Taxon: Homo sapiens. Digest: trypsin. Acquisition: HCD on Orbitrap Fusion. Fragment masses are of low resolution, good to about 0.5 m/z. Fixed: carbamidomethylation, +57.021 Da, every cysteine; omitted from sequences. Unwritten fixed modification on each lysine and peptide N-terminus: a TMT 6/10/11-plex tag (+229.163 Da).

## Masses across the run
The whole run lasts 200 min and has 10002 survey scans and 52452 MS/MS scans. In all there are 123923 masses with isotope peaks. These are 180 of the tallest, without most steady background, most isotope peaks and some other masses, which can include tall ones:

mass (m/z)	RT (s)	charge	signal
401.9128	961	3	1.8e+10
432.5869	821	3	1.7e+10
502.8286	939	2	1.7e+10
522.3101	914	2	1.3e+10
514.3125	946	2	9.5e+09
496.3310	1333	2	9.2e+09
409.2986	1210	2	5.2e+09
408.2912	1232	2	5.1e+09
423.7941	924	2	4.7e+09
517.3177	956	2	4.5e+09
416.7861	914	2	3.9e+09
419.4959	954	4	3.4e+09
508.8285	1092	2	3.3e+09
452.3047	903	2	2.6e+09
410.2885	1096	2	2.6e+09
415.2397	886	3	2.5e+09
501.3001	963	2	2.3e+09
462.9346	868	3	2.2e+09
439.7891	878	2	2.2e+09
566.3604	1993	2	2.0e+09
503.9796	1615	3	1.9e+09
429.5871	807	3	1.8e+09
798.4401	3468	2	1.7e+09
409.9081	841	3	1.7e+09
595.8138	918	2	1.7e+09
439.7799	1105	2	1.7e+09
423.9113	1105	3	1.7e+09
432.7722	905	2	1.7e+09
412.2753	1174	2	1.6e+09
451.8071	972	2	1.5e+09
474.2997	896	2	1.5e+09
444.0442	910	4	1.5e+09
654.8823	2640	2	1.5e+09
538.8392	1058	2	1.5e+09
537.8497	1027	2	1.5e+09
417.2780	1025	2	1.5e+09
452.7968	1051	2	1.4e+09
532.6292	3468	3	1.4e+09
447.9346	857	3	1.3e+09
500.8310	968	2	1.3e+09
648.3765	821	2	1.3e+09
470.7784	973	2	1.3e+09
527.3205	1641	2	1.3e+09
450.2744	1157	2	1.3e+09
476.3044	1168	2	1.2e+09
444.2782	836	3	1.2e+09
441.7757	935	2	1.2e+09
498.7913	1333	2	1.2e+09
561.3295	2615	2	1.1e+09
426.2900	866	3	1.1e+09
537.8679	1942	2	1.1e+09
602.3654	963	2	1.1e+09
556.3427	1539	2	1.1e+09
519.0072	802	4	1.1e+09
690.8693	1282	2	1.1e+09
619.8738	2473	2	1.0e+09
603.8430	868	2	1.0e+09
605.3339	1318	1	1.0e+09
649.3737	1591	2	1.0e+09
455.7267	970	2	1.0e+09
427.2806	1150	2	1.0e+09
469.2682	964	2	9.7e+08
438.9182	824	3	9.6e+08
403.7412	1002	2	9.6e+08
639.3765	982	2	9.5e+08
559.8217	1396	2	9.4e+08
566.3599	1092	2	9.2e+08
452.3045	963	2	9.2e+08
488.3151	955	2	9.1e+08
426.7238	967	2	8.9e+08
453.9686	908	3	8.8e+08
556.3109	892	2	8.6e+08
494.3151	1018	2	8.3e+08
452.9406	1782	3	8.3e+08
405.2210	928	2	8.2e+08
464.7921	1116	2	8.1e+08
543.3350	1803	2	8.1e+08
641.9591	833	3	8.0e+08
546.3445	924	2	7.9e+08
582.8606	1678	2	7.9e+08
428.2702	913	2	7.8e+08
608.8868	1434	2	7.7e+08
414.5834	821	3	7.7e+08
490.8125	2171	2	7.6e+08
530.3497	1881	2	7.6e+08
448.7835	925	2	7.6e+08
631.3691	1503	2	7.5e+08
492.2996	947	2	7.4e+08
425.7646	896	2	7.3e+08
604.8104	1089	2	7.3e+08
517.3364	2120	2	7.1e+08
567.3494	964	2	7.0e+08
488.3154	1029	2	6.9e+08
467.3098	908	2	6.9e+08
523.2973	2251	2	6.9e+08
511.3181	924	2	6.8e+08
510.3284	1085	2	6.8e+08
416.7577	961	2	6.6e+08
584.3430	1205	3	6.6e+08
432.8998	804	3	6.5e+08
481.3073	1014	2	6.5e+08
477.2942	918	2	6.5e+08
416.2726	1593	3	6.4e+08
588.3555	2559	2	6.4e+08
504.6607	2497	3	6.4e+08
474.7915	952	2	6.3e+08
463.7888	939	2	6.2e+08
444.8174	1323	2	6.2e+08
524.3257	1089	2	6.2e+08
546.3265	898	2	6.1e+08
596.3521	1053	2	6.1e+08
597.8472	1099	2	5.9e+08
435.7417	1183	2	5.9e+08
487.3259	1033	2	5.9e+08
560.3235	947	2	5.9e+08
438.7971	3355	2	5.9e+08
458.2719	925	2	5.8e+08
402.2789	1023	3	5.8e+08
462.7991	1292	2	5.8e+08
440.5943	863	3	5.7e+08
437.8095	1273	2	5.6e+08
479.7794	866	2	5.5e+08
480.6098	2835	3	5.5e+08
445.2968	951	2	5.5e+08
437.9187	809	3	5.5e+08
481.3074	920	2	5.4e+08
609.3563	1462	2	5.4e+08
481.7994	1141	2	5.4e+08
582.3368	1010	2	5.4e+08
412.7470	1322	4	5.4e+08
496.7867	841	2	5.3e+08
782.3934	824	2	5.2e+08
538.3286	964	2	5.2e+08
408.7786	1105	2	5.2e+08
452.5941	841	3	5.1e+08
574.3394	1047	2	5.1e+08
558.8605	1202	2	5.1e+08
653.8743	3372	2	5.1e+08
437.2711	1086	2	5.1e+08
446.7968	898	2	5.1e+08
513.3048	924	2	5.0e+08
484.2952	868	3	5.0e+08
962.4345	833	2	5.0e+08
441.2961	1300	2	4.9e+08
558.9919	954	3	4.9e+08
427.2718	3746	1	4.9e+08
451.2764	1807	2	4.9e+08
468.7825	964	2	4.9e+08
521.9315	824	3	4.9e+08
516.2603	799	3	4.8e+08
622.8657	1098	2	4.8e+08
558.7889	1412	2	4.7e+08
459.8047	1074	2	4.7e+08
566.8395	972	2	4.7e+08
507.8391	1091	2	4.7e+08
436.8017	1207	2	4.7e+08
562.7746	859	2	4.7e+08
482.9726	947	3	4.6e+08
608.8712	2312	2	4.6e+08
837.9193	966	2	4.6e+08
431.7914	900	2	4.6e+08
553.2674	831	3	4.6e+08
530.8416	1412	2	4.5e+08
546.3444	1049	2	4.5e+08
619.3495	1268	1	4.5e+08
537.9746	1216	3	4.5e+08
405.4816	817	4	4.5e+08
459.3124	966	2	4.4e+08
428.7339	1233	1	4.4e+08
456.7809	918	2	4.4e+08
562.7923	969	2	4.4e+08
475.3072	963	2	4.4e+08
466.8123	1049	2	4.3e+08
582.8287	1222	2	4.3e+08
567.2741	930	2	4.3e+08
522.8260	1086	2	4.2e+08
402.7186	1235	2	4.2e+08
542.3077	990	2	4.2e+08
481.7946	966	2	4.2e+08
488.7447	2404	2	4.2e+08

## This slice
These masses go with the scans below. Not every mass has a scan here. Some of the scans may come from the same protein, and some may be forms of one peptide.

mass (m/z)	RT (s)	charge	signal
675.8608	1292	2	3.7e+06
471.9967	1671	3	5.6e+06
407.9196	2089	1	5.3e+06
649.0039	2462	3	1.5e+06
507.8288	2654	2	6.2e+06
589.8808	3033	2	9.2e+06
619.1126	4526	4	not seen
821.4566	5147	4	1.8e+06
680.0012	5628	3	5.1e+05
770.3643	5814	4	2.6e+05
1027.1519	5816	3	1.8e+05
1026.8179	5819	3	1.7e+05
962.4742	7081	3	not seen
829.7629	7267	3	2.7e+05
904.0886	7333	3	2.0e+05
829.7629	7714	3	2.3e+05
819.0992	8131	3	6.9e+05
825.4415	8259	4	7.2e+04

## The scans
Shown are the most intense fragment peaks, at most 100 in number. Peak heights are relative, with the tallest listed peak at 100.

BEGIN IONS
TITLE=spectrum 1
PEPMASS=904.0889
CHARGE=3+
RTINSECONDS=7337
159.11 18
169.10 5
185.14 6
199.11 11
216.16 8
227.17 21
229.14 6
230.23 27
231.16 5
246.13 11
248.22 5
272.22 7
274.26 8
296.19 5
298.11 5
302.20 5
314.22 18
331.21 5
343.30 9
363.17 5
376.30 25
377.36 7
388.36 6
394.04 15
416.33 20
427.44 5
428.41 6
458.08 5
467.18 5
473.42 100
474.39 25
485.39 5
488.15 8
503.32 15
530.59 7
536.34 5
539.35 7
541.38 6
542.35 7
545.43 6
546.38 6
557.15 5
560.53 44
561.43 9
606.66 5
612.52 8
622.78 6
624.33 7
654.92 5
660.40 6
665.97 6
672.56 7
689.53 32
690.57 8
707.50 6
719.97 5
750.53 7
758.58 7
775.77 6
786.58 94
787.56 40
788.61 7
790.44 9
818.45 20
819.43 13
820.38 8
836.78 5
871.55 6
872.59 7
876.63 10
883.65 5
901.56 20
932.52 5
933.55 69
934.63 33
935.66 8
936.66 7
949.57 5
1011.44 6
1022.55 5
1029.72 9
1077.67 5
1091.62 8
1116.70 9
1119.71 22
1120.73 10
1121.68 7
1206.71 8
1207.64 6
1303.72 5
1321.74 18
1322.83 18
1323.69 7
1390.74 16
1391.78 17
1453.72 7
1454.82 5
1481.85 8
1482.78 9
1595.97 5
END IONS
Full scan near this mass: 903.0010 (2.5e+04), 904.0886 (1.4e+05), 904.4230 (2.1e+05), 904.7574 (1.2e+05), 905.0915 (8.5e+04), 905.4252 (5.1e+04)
ID: WSWEDWSDCLSQDPESPK
Match probability: 0.99
Close rivals: nothing close
From: Nuclear cap-binding protein subunit 1 (NCBP1, Q09161)
Fragment matches: [(376.30, "y1 +K"), (473.42, "y2 +P"), (560.53, "y3 +S"), (689.53, "y4 +E"), (786.58, "y5 +P"), (394.04, "y5++"), (901.56, "y6 +D"), (1029.72, "y7 +Q"), (1116.70, "y8 +S"), (416.33, "b1 +W"), (503.32, "b2 +S"), (818.45, "b4 +WE"), (933.55, "b5 +D"), (1206.71, "b7 +WS"), (1321.74, "b8 +D"), (1481.85, "b9 +C"), (883.65, "y6-H2O"), (485.39, "b2-H2O"), (1303.72, "b8-H2O"), (388.36, "a1"), (790.44, "a4"), (1091.62, "a6"), (1119.71, "b6 or b16++"), (159.11, "imm. W"), (377.36, "y1 isotope"), (474.39, "y2 isotope"), (561.43, "y3 isotope"), (690.57, "y4 isotope"), (787.56, "y5 isotope"), (819.43, "b4 isotope"), (934.63, "b5 isotope"), (1207.64, "b7 isotope"), (1322.83, "b8 isotope"), (1482.78, "b9 isotope")]

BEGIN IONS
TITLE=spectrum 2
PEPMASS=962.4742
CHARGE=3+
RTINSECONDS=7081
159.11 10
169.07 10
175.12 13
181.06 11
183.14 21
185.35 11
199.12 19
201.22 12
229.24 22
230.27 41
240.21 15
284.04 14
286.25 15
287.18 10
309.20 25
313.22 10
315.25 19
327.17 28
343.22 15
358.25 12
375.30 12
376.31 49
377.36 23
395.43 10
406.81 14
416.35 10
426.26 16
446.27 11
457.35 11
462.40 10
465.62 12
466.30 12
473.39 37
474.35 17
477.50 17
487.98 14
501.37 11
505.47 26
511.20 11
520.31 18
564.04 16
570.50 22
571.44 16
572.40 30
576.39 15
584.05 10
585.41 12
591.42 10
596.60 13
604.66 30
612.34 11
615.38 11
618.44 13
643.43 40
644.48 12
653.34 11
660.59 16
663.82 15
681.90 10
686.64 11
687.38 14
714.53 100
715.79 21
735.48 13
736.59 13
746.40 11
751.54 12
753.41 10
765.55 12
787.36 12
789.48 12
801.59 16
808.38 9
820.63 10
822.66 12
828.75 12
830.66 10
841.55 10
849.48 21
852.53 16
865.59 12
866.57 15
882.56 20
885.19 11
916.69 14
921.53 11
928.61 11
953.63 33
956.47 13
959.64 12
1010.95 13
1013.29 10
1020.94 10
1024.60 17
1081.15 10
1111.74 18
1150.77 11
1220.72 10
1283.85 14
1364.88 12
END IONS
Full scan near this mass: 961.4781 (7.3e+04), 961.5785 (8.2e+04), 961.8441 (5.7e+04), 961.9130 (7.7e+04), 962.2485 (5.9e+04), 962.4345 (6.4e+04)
ID: unknown

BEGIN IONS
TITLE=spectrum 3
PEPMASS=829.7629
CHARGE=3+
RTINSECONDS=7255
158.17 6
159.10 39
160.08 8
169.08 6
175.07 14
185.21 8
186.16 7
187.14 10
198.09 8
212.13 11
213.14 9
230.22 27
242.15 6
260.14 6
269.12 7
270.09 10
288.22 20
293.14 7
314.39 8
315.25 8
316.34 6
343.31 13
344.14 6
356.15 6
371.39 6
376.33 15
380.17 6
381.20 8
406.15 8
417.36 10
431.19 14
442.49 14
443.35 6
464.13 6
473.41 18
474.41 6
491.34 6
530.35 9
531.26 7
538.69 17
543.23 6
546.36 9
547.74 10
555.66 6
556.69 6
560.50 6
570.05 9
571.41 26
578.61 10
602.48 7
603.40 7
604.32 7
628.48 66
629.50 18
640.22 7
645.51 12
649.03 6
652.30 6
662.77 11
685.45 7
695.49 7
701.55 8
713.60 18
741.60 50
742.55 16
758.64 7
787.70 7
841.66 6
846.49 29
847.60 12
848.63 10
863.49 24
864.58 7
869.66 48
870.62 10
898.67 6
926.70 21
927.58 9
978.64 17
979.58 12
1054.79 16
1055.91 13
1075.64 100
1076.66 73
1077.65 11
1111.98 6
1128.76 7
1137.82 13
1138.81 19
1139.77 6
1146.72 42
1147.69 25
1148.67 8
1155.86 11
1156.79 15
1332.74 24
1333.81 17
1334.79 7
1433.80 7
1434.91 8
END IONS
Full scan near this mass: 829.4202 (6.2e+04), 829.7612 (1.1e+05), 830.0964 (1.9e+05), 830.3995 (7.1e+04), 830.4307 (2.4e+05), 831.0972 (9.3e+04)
ID: LVEGLQGQTWAPDW[+31.9898]VEELR
Match probability: 0.90
Close rivals: nothing close
From: 2-hydroxyacyl-CoA lyase 2 (ILVBL, A1L0T0)
Fragment matches: [(288.22, "y2 +LR"), (417.36, "y3 +E"), (546.36, "y4 +E"), (645.51, "y5 +V"), (863.49, "y6 +W[+31.9898]"), (978.64, "y7 +D"), (1075.64, "y8 +P"), (1146.72, "y9 +A"), (1332.74, "y10 +W"), (1433.80, "y11 +T"), (343.31, "b1 +L"), (442.49, "b2 +V"), (571.41, "b3 +E"), (628.48, "b4 +G"), (741.60, "b5 +L"), (869.66, "b6 +Q"), (926.70, "b7 +G"), (1054.79, "b8 +Q"), (1155.86, "b9 +T"), (578.61, "b9++"), (158.17, "y1-NH3"), (846.49, "y6-NH3"), (713.60, "a5"), (841.66, "a6"), (898.67, "a7"), (159.10, "imm. W"), (629.50, "b4 isotope"), (742.55, "b5 isotope"), (847.60, "y6-NH3 isotope"), (864.58, "y6 isotope"), (870.62, "b6 isotope"), (927.58, "b7 isotope"), (979.58, "y7 isotope"), (1055.91, "b8 isotope"), (1076.66, "y8 isotope"), (1147.69, "y9 isotope"), (1333.81, "y10 isotope"), (1434.91, "y11 isotope")]

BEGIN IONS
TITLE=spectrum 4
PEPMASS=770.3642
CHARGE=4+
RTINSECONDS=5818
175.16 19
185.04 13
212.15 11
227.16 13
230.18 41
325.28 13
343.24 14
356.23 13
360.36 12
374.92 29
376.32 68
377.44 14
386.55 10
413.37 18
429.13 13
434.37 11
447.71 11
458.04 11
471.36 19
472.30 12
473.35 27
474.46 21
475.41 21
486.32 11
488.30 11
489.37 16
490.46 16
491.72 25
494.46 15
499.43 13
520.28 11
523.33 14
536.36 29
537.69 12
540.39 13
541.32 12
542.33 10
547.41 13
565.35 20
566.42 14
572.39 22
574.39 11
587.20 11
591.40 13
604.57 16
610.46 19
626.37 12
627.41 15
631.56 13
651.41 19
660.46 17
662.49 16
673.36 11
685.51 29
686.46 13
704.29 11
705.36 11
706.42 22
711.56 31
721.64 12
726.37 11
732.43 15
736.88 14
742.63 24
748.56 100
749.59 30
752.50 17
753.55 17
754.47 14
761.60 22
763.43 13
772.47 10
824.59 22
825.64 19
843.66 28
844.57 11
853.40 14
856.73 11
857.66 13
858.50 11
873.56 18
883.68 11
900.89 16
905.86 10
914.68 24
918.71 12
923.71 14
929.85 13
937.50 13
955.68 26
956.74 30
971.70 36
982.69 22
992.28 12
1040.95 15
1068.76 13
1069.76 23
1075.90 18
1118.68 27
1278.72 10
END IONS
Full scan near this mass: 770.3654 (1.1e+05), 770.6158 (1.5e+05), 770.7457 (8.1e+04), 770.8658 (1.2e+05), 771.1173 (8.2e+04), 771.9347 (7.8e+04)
ID: QDVISAAGFCQFSSSADCAVPDCK
Match probability: 0.99
Close rivals: nothing close
From: Zinc finger protein castor homolog 1 (CASZ1, Q86V15)
Fragment matches: [(376.32, "y1 +K"), (536.36, "y2 +C"), (651.41, "y3 +D"), (748.56, "y4 +P"), (918.71, "y6 +AV"), (763.43, "y12++"), (473.35, "b2 +QD"), (572.39, "b3 +V"), (685.51, "b4 +I"), (772.47, "b5 +S"), (843.66, "b6 +A"), (914.68, "b7 +A"), (971.70, "b8 +G"), (1278.72, "b10 +FC"), (1118.68, "b9 or y18++"), (377.44, "y1 isotope"), (686.46, "b4 isotope"), (749.59, "y4 isotope"), (844.57, "b6 isotope")]

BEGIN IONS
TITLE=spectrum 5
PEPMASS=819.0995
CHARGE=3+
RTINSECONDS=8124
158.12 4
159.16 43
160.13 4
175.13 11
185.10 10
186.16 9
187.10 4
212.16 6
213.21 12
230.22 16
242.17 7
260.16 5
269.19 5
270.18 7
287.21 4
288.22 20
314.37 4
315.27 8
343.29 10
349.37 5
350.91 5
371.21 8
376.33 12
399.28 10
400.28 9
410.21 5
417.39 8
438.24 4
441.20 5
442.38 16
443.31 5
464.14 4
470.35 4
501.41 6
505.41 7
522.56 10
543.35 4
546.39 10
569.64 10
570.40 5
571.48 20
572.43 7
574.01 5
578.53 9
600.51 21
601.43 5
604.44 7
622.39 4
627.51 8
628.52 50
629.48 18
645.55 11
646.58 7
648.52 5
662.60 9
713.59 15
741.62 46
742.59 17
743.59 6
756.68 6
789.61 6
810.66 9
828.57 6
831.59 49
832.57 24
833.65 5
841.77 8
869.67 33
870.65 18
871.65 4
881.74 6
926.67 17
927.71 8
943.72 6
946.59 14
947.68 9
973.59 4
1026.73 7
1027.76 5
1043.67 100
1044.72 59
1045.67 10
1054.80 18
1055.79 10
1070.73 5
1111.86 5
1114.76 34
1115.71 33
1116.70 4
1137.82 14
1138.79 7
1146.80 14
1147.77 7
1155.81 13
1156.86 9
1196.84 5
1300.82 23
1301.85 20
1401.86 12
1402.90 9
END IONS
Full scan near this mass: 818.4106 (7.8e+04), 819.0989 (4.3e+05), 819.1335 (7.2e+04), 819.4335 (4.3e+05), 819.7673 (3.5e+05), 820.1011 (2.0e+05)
Against scan 3, this peptide measures about 31.99 Da lighter. Shared peaks include scan 3's b7, b8, b9, b9++, y2, y3, y4 and y5. Shifted by that mass: scan 3's y6 to 831.59, y7 to 946.59, y8 to 1043.67, y9 to 1114.76, y10 to 1300.82.
ID: LVEGLQGQTWAPDWVEELR
Match probability: 0.99
Close rivals: nothing close
From: 2-hydroxyacyl-CoA lyase 2 (ILVBL, A1L0T0)
Fragment matches: [(175.13, "y1 +R"), (288.22, "y2 +L"), (417.39, "y3 +E"), (546.39, "y4 +E"), (645.55, "y5 +V"), (831.59, "y6 +W"), (946.59, "y7 +D"), (1043.67, "y8 +P"), (522.56, "y8++"), (1114.76, "y9 +A"), (1300.82, "y10 +W"), (1401.86, "y11 +T"), (343.29, "b1 +L"), (442.38, "b2 +V"), (571.48, "b3 +E"), (628.52, "b4 +G"), (741.62, "b5 +L"), (869.67, "b6 +Q"), (926.67, "b7 +G"), (1054.80, "b8 +Q"), (1155.81, "b9 +T"), (578.53, "b9++"), (399.28, "y3-H2O"), (627.51, "y5-H2O"), (1137.82, "b9-H2O"), (569.64, "b9-H2O++"), (662.60, "b10-H2O++"), (600.51, "a4"), (713.59, "a5"), (159.16, "imm. W"), (443.31, "b2 isotope"), (572.43, "b3 isotope"), (629.48, "b4 isotope"), (742.59, "b5 isotope"), (832.57, "y6 isotope"), (870.65, "b6 isotope"), (927.71, "b7 isotope"), (947.68, "y7 isotope"), (1044.72, "y8 isotope"), (1055.79, "b8 isotope"), (1156.86, "b9 isotope"), (1301.85, "y10 isotope"), (1402.90, "y11 isotope")]

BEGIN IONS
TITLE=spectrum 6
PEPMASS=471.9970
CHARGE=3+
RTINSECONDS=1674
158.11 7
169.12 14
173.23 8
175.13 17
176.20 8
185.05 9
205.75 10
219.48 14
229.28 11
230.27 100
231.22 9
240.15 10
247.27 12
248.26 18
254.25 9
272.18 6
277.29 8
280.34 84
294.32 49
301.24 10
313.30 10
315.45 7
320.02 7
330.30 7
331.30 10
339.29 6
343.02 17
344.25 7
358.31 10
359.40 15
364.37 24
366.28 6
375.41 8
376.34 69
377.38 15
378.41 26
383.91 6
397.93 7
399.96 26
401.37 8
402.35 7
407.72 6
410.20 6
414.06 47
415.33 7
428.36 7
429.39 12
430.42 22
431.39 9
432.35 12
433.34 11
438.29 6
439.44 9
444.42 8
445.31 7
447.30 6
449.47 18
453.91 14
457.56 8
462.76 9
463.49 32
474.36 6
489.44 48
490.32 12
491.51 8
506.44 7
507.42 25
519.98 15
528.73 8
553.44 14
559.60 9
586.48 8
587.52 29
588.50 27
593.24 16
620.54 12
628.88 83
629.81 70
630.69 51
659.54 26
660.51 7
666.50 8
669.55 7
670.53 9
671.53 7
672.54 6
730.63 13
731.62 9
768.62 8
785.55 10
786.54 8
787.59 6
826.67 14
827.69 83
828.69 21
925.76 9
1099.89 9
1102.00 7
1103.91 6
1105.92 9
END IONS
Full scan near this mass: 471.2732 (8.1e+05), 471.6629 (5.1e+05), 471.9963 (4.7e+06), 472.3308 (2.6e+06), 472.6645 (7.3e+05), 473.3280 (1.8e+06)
ID: KPAAVLK
Match probability: 0.85
Close rivals: anything else (0.15)
Fragment matches: [(376.34, "y1 +K"), (489.44, "y2 +L"), (588.50, "y3 +V"), (659.54, "y4 +A"), (330.30, "y4++"), (730.63, "y5 +A"), (827.69, "y6 +P"), (587.52, "b1 +K"), (294.32, "b1++"), (343.02, "b2++ +P"), (378.41, "b3++ +A"), (826.67, "b4 +A"), (414.06, "b4++"), (925.76, "b5 +V"), (463.49, "b5++"), (519.98, "b6++ +L"), (358.31, "y1-H2O"), (666.50, "b2-H2O"), (559.60, "a1"), (377.38, "y1 isotope"), (490.32, "y2 isotope"), (660.51, "y4 isotope"), (828.69, "y6 isotope")]

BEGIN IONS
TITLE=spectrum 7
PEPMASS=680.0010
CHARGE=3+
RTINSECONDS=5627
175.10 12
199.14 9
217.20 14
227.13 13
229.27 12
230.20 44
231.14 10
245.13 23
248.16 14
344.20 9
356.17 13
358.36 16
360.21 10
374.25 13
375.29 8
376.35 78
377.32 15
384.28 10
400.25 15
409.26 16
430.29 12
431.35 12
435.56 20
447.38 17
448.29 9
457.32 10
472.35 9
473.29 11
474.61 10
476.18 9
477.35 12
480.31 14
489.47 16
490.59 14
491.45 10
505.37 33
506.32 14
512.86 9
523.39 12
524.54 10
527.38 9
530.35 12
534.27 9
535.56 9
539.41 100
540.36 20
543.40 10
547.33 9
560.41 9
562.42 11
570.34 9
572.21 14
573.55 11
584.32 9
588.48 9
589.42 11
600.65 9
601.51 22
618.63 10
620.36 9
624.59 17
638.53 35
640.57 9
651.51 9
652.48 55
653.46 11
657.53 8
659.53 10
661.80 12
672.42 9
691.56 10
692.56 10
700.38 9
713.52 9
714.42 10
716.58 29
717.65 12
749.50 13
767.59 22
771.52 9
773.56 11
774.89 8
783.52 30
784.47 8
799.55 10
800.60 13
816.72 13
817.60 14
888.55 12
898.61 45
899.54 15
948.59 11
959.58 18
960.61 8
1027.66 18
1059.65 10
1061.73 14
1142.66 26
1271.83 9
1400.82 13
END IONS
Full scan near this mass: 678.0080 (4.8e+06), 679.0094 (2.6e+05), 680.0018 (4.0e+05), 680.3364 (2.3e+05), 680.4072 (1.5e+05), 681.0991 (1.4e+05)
ID: GAFFMDEDEEVYK
Match probability: 0.99
Close rivals: nothing close
From: Microfibrillar-associated protein 1 (MFAP1, P55081)
Fragment matches: [(376.35, "y1 +K"), (539.41, "y2 +Y"), (638.53, "y3 +V"), (767.59, "y4 +E"), (358.36, "b2 +GA"), (505.37, "b3 +F"), (652.48, "b4 +F"), (783.52, "b5 +M"), (898.61, "b6 +D"), (1027.66, "b7 +E"), (1142.66, "b8 +D"), (377.32, "y1 isotope"), (540.36, "y2 isotope"), (653.46, "b4 isotope"), (784.47, "b5 isotope"), (899.54, "b6 isotope")]

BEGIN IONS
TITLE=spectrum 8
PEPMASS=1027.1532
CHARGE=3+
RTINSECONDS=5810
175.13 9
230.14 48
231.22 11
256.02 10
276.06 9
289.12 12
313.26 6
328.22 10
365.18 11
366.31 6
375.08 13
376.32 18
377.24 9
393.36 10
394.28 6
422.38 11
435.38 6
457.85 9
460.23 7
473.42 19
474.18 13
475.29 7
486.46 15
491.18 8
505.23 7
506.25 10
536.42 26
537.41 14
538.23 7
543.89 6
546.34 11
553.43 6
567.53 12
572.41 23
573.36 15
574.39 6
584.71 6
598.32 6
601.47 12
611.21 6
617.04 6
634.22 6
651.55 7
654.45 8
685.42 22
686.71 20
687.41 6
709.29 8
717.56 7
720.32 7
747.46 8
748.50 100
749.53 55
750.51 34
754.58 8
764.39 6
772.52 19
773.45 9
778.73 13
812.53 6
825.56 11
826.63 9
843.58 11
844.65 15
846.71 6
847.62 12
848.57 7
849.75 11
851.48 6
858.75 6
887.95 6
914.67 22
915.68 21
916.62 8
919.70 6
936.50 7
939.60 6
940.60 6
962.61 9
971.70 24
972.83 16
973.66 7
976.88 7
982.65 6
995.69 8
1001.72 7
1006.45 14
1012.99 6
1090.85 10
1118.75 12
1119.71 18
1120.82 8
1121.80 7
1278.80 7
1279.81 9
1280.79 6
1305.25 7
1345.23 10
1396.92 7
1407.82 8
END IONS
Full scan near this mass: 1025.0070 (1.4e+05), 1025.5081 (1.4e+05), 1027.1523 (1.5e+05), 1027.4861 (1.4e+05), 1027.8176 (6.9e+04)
ID: QDVISAAGFCQFSSSADCAVPDCK as its M+1 isotope
Match probability: 0.98
Close rivals: nothing close
From: Zinc finger protein castor homolog 1 (CASZ1, Q86V15)
Fragment matches: [(376.32, "y1 +K"), (536.42, "y2 +C"), (651.55, "y3 +D"), (748.50, "y4 +P"), (375.08, "y4++"), (847.62, "y5 +V"), (473.42, "b2 +QD"), (572.41, "b3 +V"), (685.42, "b4 +I"), (772.52, "b5 +S"), (843.58, "b6 +A"), (914.67, "b7 +A"), (971.70, "b8 +G"), (1278.80, "b10 +FC"), (825.56, "b6-H2O"), (754.58, "b5-H2O or y12-H2O++"), (1118.75, "b9 or y18++"), (749.53, "y4 isotope"), (773.45, "b5 isotope"), (848.57, "y5 isotope"), (972.83, "b8 isotope")]

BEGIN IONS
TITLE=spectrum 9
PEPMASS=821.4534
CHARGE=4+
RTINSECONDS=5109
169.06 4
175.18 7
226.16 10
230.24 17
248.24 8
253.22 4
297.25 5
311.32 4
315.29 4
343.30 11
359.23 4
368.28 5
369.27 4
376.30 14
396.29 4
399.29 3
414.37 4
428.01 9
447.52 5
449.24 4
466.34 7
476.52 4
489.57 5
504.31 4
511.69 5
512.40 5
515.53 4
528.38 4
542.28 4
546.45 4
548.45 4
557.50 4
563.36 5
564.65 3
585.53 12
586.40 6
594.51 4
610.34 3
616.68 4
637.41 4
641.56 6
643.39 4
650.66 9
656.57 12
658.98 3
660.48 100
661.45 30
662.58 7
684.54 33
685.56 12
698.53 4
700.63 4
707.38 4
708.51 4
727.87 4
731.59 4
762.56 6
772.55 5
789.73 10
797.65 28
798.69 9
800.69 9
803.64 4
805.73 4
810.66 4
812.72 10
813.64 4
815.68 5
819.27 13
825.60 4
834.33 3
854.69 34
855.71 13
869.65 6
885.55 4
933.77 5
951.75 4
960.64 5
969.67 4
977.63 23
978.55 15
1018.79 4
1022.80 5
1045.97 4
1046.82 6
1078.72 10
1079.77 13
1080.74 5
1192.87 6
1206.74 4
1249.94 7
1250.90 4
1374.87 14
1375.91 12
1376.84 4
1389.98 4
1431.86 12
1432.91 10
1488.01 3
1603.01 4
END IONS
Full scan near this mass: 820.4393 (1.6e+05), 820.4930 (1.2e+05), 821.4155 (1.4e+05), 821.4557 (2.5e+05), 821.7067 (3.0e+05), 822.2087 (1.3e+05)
ID: LAGGGVLGPAGLGPAQTPPYRPGPPDPPPPPR
Match probability: 0.99
Close rivals: nothing close
From: Proline-rich protein 12 (PRR12, Q9ULL5)
Fragment matches: [(175.18, "y1 +R"), (466.34, "y4 +PPP"), (563.36, "y5 +P"), (660.48, "y6 +P"), (969.67, "y9 +PPD"), (819.27, "y15++"), (869.65, "y16++ +T"), (343.30, "b1 +L"), (414.37, "b2 +A"), (528.38, "b4 +GG"), (585.53, "b5 +G"), (684.54, "b6 +V"), (797.65, "b7 +L"), (854.69, "b8 +G"), (951.75, "b9 +P"), (1022.80, "b10 +A"), (1079.77, "b11 +G"), (1192.87, "b12 +L"), (1249.94, "b13 +G"), (546.45, "y5-NH3"), (315.29, "a1"), (557.50, "a5"), (656.57, "a6"), (1389.98, "a15"), (428.01, "b8++ or y8-H2O++"), (661.45, "y6 isotope"), (685.56, "b6 isotope"), (798.69, "b7 isotope"), (855.71, "b8 isotope"), (1250.90, "b13 isotope")]

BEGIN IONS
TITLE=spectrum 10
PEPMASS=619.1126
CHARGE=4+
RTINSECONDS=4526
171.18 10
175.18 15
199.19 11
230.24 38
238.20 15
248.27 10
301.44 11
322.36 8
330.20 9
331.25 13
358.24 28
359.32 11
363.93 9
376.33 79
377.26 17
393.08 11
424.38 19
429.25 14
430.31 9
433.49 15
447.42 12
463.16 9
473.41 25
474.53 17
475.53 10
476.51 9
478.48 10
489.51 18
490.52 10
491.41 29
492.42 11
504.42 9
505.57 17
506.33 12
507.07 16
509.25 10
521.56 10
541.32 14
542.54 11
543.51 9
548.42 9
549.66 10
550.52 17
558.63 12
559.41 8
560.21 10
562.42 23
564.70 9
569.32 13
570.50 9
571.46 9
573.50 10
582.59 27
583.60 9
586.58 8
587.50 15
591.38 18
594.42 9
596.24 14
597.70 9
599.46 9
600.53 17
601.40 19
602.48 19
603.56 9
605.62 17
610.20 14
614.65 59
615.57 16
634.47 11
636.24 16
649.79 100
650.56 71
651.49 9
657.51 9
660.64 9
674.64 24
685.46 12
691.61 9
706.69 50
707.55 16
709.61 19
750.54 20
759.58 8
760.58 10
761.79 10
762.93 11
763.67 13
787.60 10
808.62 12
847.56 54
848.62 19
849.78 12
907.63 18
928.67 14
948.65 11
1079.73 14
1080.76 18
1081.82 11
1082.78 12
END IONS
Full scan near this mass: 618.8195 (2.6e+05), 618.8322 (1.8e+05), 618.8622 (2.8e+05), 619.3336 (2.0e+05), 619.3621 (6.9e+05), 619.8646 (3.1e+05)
ID: RPLM[+15.9949]VLGSQALLTPTSADK as its M+1 isotope
Match probability: 0.98
Close rivals: nothing close
From: 2-hydroxyacyl-CoA lyase 2 (ILVBL, A1L0T0)
Fragment matches: [(376.33, "y1 +K"), (491.41, "y2 +D"), (562.42, "y3 +A"), (750.54, "y5 +TS"), (847.56, "y6 +P"), (948.65, "y7 +T"), (759.58, "y13++"), (507.07, "b7++"), (550.52, "b8++ +S"), (649.79, "b10++ +QA"), (706.69, "b11++ +L"), (473.41, "y2-H2O"), (377.26, "y1 isotope"), (492.42, "y2 isotope"), (848.62, "y6 isotope")]

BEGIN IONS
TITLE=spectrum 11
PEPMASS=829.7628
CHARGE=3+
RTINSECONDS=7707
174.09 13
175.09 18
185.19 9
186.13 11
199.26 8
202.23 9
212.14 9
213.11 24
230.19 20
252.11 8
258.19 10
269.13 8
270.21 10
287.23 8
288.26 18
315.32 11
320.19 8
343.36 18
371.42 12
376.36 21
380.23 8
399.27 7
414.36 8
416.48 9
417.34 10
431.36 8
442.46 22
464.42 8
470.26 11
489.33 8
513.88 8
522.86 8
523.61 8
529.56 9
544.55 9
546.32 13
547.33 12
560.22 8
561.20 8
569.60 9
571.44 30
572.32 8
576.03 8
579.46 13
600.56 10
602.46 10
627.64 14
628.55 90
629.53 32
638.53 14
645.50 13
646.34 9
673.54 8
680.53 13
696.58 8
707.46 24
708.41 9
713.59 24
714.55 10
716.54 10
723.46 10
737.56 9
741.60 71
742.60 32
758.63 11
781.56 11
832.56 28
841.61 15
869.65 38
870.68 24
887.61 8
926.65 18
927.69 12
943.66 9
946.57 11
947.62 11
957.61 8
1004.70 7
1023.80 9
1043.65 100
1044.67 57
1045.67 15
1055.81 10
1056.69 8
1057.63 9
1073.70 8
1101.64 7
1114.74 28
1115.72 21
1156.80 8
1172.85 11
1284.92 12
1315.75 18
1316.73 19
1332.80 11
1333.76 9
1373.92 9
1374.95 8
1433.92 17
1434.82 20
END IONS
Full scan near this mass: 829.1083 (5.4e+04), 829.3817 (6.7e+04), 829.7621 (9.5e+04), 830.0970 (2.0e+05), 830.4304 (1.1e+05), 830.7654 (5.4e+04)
Same precursor as scan 3, but 8 min later. A modification may sit on another residue here, which would move the fragments between the two sites. The peaks in common include scan 3's b6, b7, y2, y3, y4, y5, y10 and y11.
ID: LVEGLQGQTW[+31.9898]APDWVEELR
Match probability: 0.90
Close rivals: nothing close
From: 2-hydroxyacyl-CoA lyase 2 (ILVBL, A1L0T0)
Fragment matches: [(175.09, "y1 +R"), (288.26, "y2 +L"), (417.34, "y3 +E"), (546.32, "y4 +E"), (645.50, "y5 +V"), (416.48, "y6++ +W"), (946.57, "y7 +D"), (1043.65, "y8 +P"), (1114.74, "y9 +A"), (1332.80, "y10 +W[+31.9898]"), (1433.92, "y11 +T"), (781.56, "y12++ +Q"), (1023.80, "y17++"), (343.36, "b1 +L"), (442.46, "b2 +V"), (571.44, "b3 +E"), (628.55, "b4 +G"), (741.60, "b5 +L"), (869.65, "b6 +Q"), (926.65, "b7 +G"), (1373.92, "b10 +QTW[+31.9898]"), (399.27, "y3-H2O"), (1315.75, "y10-NH3"), (569.60, "b9-H2O++"), (315.32, "a1"), (414.36, "a2"), (713.59, "a5"), (841.61, "a6"), (572.32, "b3 isotope"), (629.53, "b4 isotope"), (742.60, "b5 isotope"), (870.68, "b6 isotope"), (927.69, "b7 isotope"), (1044.67, "y8 isotope"), (1115.72, "y9 isotope"), (1316.73, "y10-NH3 isotope"), (1333.76, "y10 isotope"), (1374.95, "b10 isotope")]

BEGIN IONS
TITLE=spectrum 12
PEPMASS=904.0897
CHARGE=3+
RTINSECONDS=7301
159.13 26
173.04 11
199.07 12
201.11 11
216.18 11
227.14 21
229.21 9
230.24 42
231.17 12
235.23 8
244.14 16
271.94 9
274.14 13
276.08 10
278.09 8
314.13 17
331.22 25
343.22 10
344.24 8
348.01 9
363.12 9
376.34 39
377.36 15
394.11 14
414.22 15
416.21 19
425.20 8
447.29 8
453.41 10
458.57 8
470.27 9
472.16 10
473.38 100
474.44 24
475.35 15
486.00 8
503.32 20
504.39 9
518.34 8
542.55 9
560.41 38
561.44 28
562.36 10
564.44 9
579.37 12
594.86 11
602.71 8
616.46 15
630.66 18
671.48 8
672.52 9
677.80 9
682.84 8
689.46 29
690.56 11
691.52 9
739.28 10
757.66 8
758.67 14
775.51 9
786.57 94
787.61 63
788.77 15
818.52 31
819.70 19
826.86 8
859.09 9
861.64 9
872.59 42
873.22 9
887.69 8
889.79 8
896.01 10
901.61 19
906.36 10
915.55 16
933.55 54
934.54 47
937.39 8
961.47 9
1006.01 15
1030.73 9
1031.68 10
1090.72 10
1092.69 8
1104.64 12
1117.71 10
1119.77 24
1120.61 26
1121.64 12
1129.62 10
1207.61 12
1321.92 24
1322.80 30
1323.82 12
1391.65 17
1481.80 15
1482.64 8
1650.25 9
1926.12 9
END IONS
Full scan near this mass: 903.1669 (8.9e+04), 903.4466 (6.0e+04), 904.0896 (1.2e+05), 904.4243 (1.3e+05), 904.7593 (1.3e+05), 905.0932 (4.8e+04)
The same precursor as scan 1. Recurring here: that scan's b4, b5, b9, y1, y2, y3, y5 and y6.
ID: WSWEDWSDCLSQDPESPK
Match probability: 0.99
Close rivals: nothing close
From: Nuclear cap-binding protein subunit 1 (NCBP1, Q09161)
Fragment matches: [(376.34, "y1 +K"), (473.38, "y2 +P"), (560.41, "y3 +S"), (786.57, "y5 +PE"), (901.61, "y6 +D"), (889.79, "y13++"), (1104.64, "y16++ +WED"), (416.21, "b1 +W"), (503.32, "b2 +S"), (818.52, "b4 +WE"), (933.55, "b5 +D"), (1481.80, "b9"), (1119.77, "b16++"), (915.55, "b5-H2O"), (689.46, "y4 or b3"), (159.13, "imm. W"), (474.44, "y2 isotope"), (504.39, "b2 isotope"), (819.70, "b4 isotope"), (1482.64, "b9 isotope")]

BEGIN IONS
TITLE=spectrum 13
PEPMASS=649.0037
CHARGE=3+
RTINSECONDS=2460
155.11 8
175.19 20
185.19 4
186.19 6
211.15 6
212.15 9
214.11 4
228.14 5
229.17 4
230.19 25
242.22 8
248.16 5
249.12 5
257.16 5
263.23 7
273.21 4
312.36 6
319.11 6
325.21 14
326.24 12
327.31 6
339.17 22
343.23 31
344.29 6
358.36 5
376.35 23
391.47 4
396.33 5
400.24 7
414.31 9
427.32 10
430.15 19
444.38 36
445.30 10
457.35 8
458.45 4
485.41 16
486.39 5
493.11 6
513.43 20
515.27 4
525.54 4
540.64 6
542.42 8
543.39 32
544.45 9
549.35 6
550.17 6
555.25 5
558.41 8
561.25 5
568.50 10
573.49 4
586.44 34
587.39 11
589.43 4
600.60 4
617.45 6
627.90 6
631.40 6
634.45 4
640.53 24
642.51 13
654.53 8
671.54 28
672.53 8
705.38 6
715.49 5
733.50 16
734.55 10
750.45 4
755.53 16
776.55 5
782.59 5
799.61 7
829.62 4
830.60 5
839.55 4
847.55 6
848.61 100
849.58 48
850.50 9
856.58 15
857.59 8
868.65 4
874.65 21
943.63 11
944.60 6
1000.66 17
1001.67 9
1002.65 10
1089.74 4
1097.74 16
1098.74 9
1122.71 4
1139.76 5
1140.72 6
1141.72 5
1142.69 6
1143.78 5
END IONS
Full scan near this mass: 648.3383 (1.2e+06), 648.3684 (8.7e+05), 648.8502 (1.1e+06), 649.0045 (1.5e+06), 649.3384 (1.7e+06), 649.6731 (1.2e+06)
ID: PSATFDPGSGQQVTPAR
Match probability: 0.99
Close rivals: nothing close
From: Zinc finger protein castor homolog 1 (CASZ1, Q86V15)
Fragment matches: [(175.19, "y1 +R"), (343.23, "y3 +PA"), (444.38, "y4 +T"), (543.39, "y5 +V"), (671.54, "y6 +Q"), (799.61, "y7 +Q"), (856.58, "y8 +G"), (943.63, "y9 +S"), (1000.66, "y10 +G"), (1097.74, "y11 +P"), (549.35, "y11++"), (414.31, "b2 +PS"), (485.41, "b3 +A"), (586.44, "b4 +T"), (733.50, "b5 +F"), (848.61, "b6 +D"), (1002.65, "b8 +PG"), (1089.74, "b9 +S"), (427.32, "y4-NH3"), (396.33, "b2-H2O"), (568.50, "b4-H2O"), (715.49, "b5-H2O"), (445.30, "y4 isotope"), (486.39, "b3 isotope"), (544.45, "y5 isotope"), (587.39, "b4 isotope"), (672.53, "y6 isotope"), (849.58, "b6 isotope"), (857.59, "y8 isotope"), (944.60, "y9 isotope"), (1001.67, "y10 isotope"), (1098.74, "y11 isotope")]

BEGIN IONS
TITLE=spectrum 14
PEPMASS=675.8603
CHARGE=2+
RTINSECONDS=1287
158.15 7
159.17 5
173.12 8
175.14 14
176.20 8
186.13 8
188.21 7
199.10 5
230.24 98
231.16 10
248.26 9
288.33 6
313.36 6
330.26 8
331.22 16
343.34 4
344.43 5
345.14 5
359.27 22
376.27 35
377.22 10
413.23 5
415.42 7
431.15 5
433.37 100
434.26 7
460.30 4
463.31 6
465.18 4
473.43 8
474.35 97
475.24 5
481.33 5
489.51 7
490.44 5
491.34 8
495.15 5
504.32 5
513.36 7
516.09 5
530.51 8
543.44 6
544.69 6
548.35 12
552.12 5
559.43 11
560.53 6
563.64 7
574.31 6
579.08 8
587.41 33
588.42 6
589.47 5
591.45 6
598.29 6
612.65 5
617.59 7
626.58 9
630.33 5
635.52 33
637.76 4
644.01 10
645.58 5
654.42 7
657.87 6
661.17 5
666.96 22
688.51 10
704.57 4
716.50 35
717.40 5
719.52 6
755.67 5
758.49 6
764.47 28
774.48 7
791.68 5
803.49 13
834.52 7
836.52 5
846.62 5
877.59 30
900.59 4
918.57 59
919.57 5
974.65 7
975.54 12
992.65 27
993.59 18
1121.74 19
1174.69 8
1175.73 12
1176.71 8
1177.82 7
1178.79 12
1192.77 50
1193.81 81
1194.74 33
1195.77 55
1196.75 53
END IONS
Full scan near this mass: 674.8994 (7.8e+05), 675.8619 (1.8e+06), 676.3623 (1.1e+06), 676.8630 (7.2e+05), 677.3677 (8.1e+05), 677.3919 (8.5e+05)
ID: EDIESDGK
Match probability: 0.99
Close rivals: nothing close
From: Motile sperm domain-containing protein 2 (MOSPD2, Q8NHP6)
Fragment matches: [(376.27, "y1 +K"), (433.37, "y2 +G"), (548.35, "y3 +D"), (635.52, "y4 +S"), (764.47, "y5 +E"), (877.59, "y6 +I"), (992.65, "y7 +D"), (359.27, "b1 +E"), (474.35, "b2 +D"), (587.41, "b3 +I"), (716.50, "b4 +E"), (803.49, "b5 +S"), (918.57, "b6 +D"), (975.54, "b7 +G"), (415.42, "y2-H2O"), (974.65, "y7-H2O"), (900.59, "b6-H2O"), (331.22, "a1"), (559.43, "a3"), (666.96, "parent-H2O++"), (377.22, "y1 isotope"), (434.26, "y2 isotope"), (475.24, "b2 isotope"), (588.42, "b3 isotope"), (717.40, "b4 isotope"), (919.57, "b6 isotope"), (993.59, "y7 isotope")]

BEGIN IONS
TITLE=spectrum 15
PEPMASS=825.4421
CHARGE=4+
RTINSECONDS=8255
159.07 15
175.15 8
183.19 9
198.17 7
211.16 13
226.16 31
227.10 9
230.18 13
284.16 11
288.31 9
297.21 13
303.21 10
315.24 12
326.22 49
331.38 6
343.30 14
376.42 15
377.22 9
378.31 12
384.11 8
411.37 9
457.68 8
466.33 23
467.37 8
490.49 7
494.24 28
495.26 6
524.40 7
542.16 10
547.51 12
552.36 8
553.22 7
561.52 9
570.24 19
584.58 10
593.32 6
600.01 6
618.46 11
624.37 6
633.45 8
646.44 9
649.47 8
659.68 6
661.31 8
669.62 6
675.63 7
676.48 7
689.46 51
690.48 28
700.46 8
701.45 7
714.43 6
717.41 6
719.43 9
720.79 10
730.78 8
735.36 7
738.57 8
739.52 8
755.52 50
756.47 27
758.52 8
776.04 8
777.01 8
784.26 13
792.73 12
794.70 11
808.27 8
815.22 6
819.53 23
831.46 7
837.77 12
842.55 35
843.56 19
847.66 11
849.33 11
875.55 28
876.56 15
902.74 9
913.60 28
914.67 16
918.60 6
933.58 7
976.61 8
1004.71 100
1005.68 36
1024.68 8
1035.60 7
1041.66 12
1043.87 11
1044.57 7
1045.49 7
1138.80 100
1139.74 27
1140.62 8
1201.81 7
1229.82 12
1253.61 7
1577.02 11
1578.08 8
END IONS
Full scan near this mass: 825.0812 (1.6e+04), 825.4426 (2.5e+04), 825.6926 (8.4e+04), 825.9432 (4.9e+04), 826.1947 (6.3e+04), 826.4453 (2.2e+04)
ID: LFAGAWEPQPEGPLPLDIPQASPQQVQR
Match probability: 0.99
Close rivals: nothing close
From: 2-hydroxyacyl-CoA lyase 2 (ILVBL, A1L0T0)
Fragment matches: [(175.15, "y1 +R"), (303.21, "y2 +Q"), (755.52, "y6"), (378.31, "y6++"), (842.55, "y7 +S"), (913.60, "y8 +A"), (1041.66, "y9 +Q"), (1138.80, "y10 +P"), (1577.02, "y14"), (1035.60, "y19++"), (343.30, "b1 +L"), (490.49, "b2 +F"), (561.52, "b3 +A"), (618.46, "b4 +G"), (689.46, "b5 +A"), (875.55, "b6 +W"), (1004.71, "b7 +E"), (1229.82, "b9 +PQ"), (976.61, "a7"), (1201.81, "a9"), (1024.68, "b17++ or y9-NH3"), (159.07, "imm. W"), (690.48, "b5 isotope"), (756.47, "y6 isotope"), (843.56, "y7 isotope"), (876.56, "b6 isotope"), (914.67, "y8 isotope"), (1005.68, "b7 isotope"), (1139.74, "y10 isotope"), (1578.08, "y14 isotope")]

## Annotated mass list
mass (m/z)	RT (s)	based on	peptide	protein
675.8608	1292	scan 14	EDIESDGK	MOSPD2
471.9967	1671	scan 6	KPAAVLK	-
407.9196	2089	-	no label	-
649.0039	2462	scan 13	PSATFDPGSGQQVTPAR	CASZ1
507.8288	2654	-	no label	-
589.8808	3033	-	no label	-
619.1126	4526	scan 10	RPLM[+15.9949]VLGSQALLTPTSADK as its M+1 isotope	ILVBL
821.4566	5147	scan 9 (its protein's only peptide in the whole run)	LAGGGVLGPAGLGPAQTPPYRPGPPDPPPPPR	PRR12 (rests on one peptide)
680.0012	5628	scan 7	GAFFMDEDEEVYK	MFAP1
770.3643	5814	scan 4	QDVISAAGFCQFSSSADCAVPDCK	CASZ1
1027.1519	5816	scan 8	QDVISAAGFCQFSSSADCAVPDCK as its M+1 isotope	CASZ1
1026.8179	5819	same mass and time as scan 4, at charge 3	QDVISAAGFCQFSSSADCAVPDCK	CASZ1
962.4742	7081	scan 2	no label	-
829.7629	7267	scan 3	LVEGLQGQTWAPDW[+31.9898]VEELR	ILVBL
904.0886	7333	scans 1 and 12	WSWEDWSDCLSQDPESPK	NCBP1
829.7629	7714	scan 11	LVEGLQGQTW[+31.9898]APDWVEELR	ILVBL
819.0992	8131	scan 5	LVEGLQGQTWAPDWVEELR	ILVBL
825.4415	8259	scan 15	LFAGAWEPQPEGPLPLDIPQASPQQVQR	ILVBL

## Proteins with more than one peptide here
- Scans 3, 5, 10, 11 and 15: 3 peptides of 2-hydroxyacyl-CoA lyase 2 (ILVBL, A1L0T0). These scans cover residues 248-275, 285-303 and 405-423 of its 632 residues.
- Scans 4, 8 and 13: 2 peptides of Zinc finger protein castor homolog 1 (CASZ1, Q86V15). These scans cover residues 887-903 and 1540-1563 of its 1759 residues.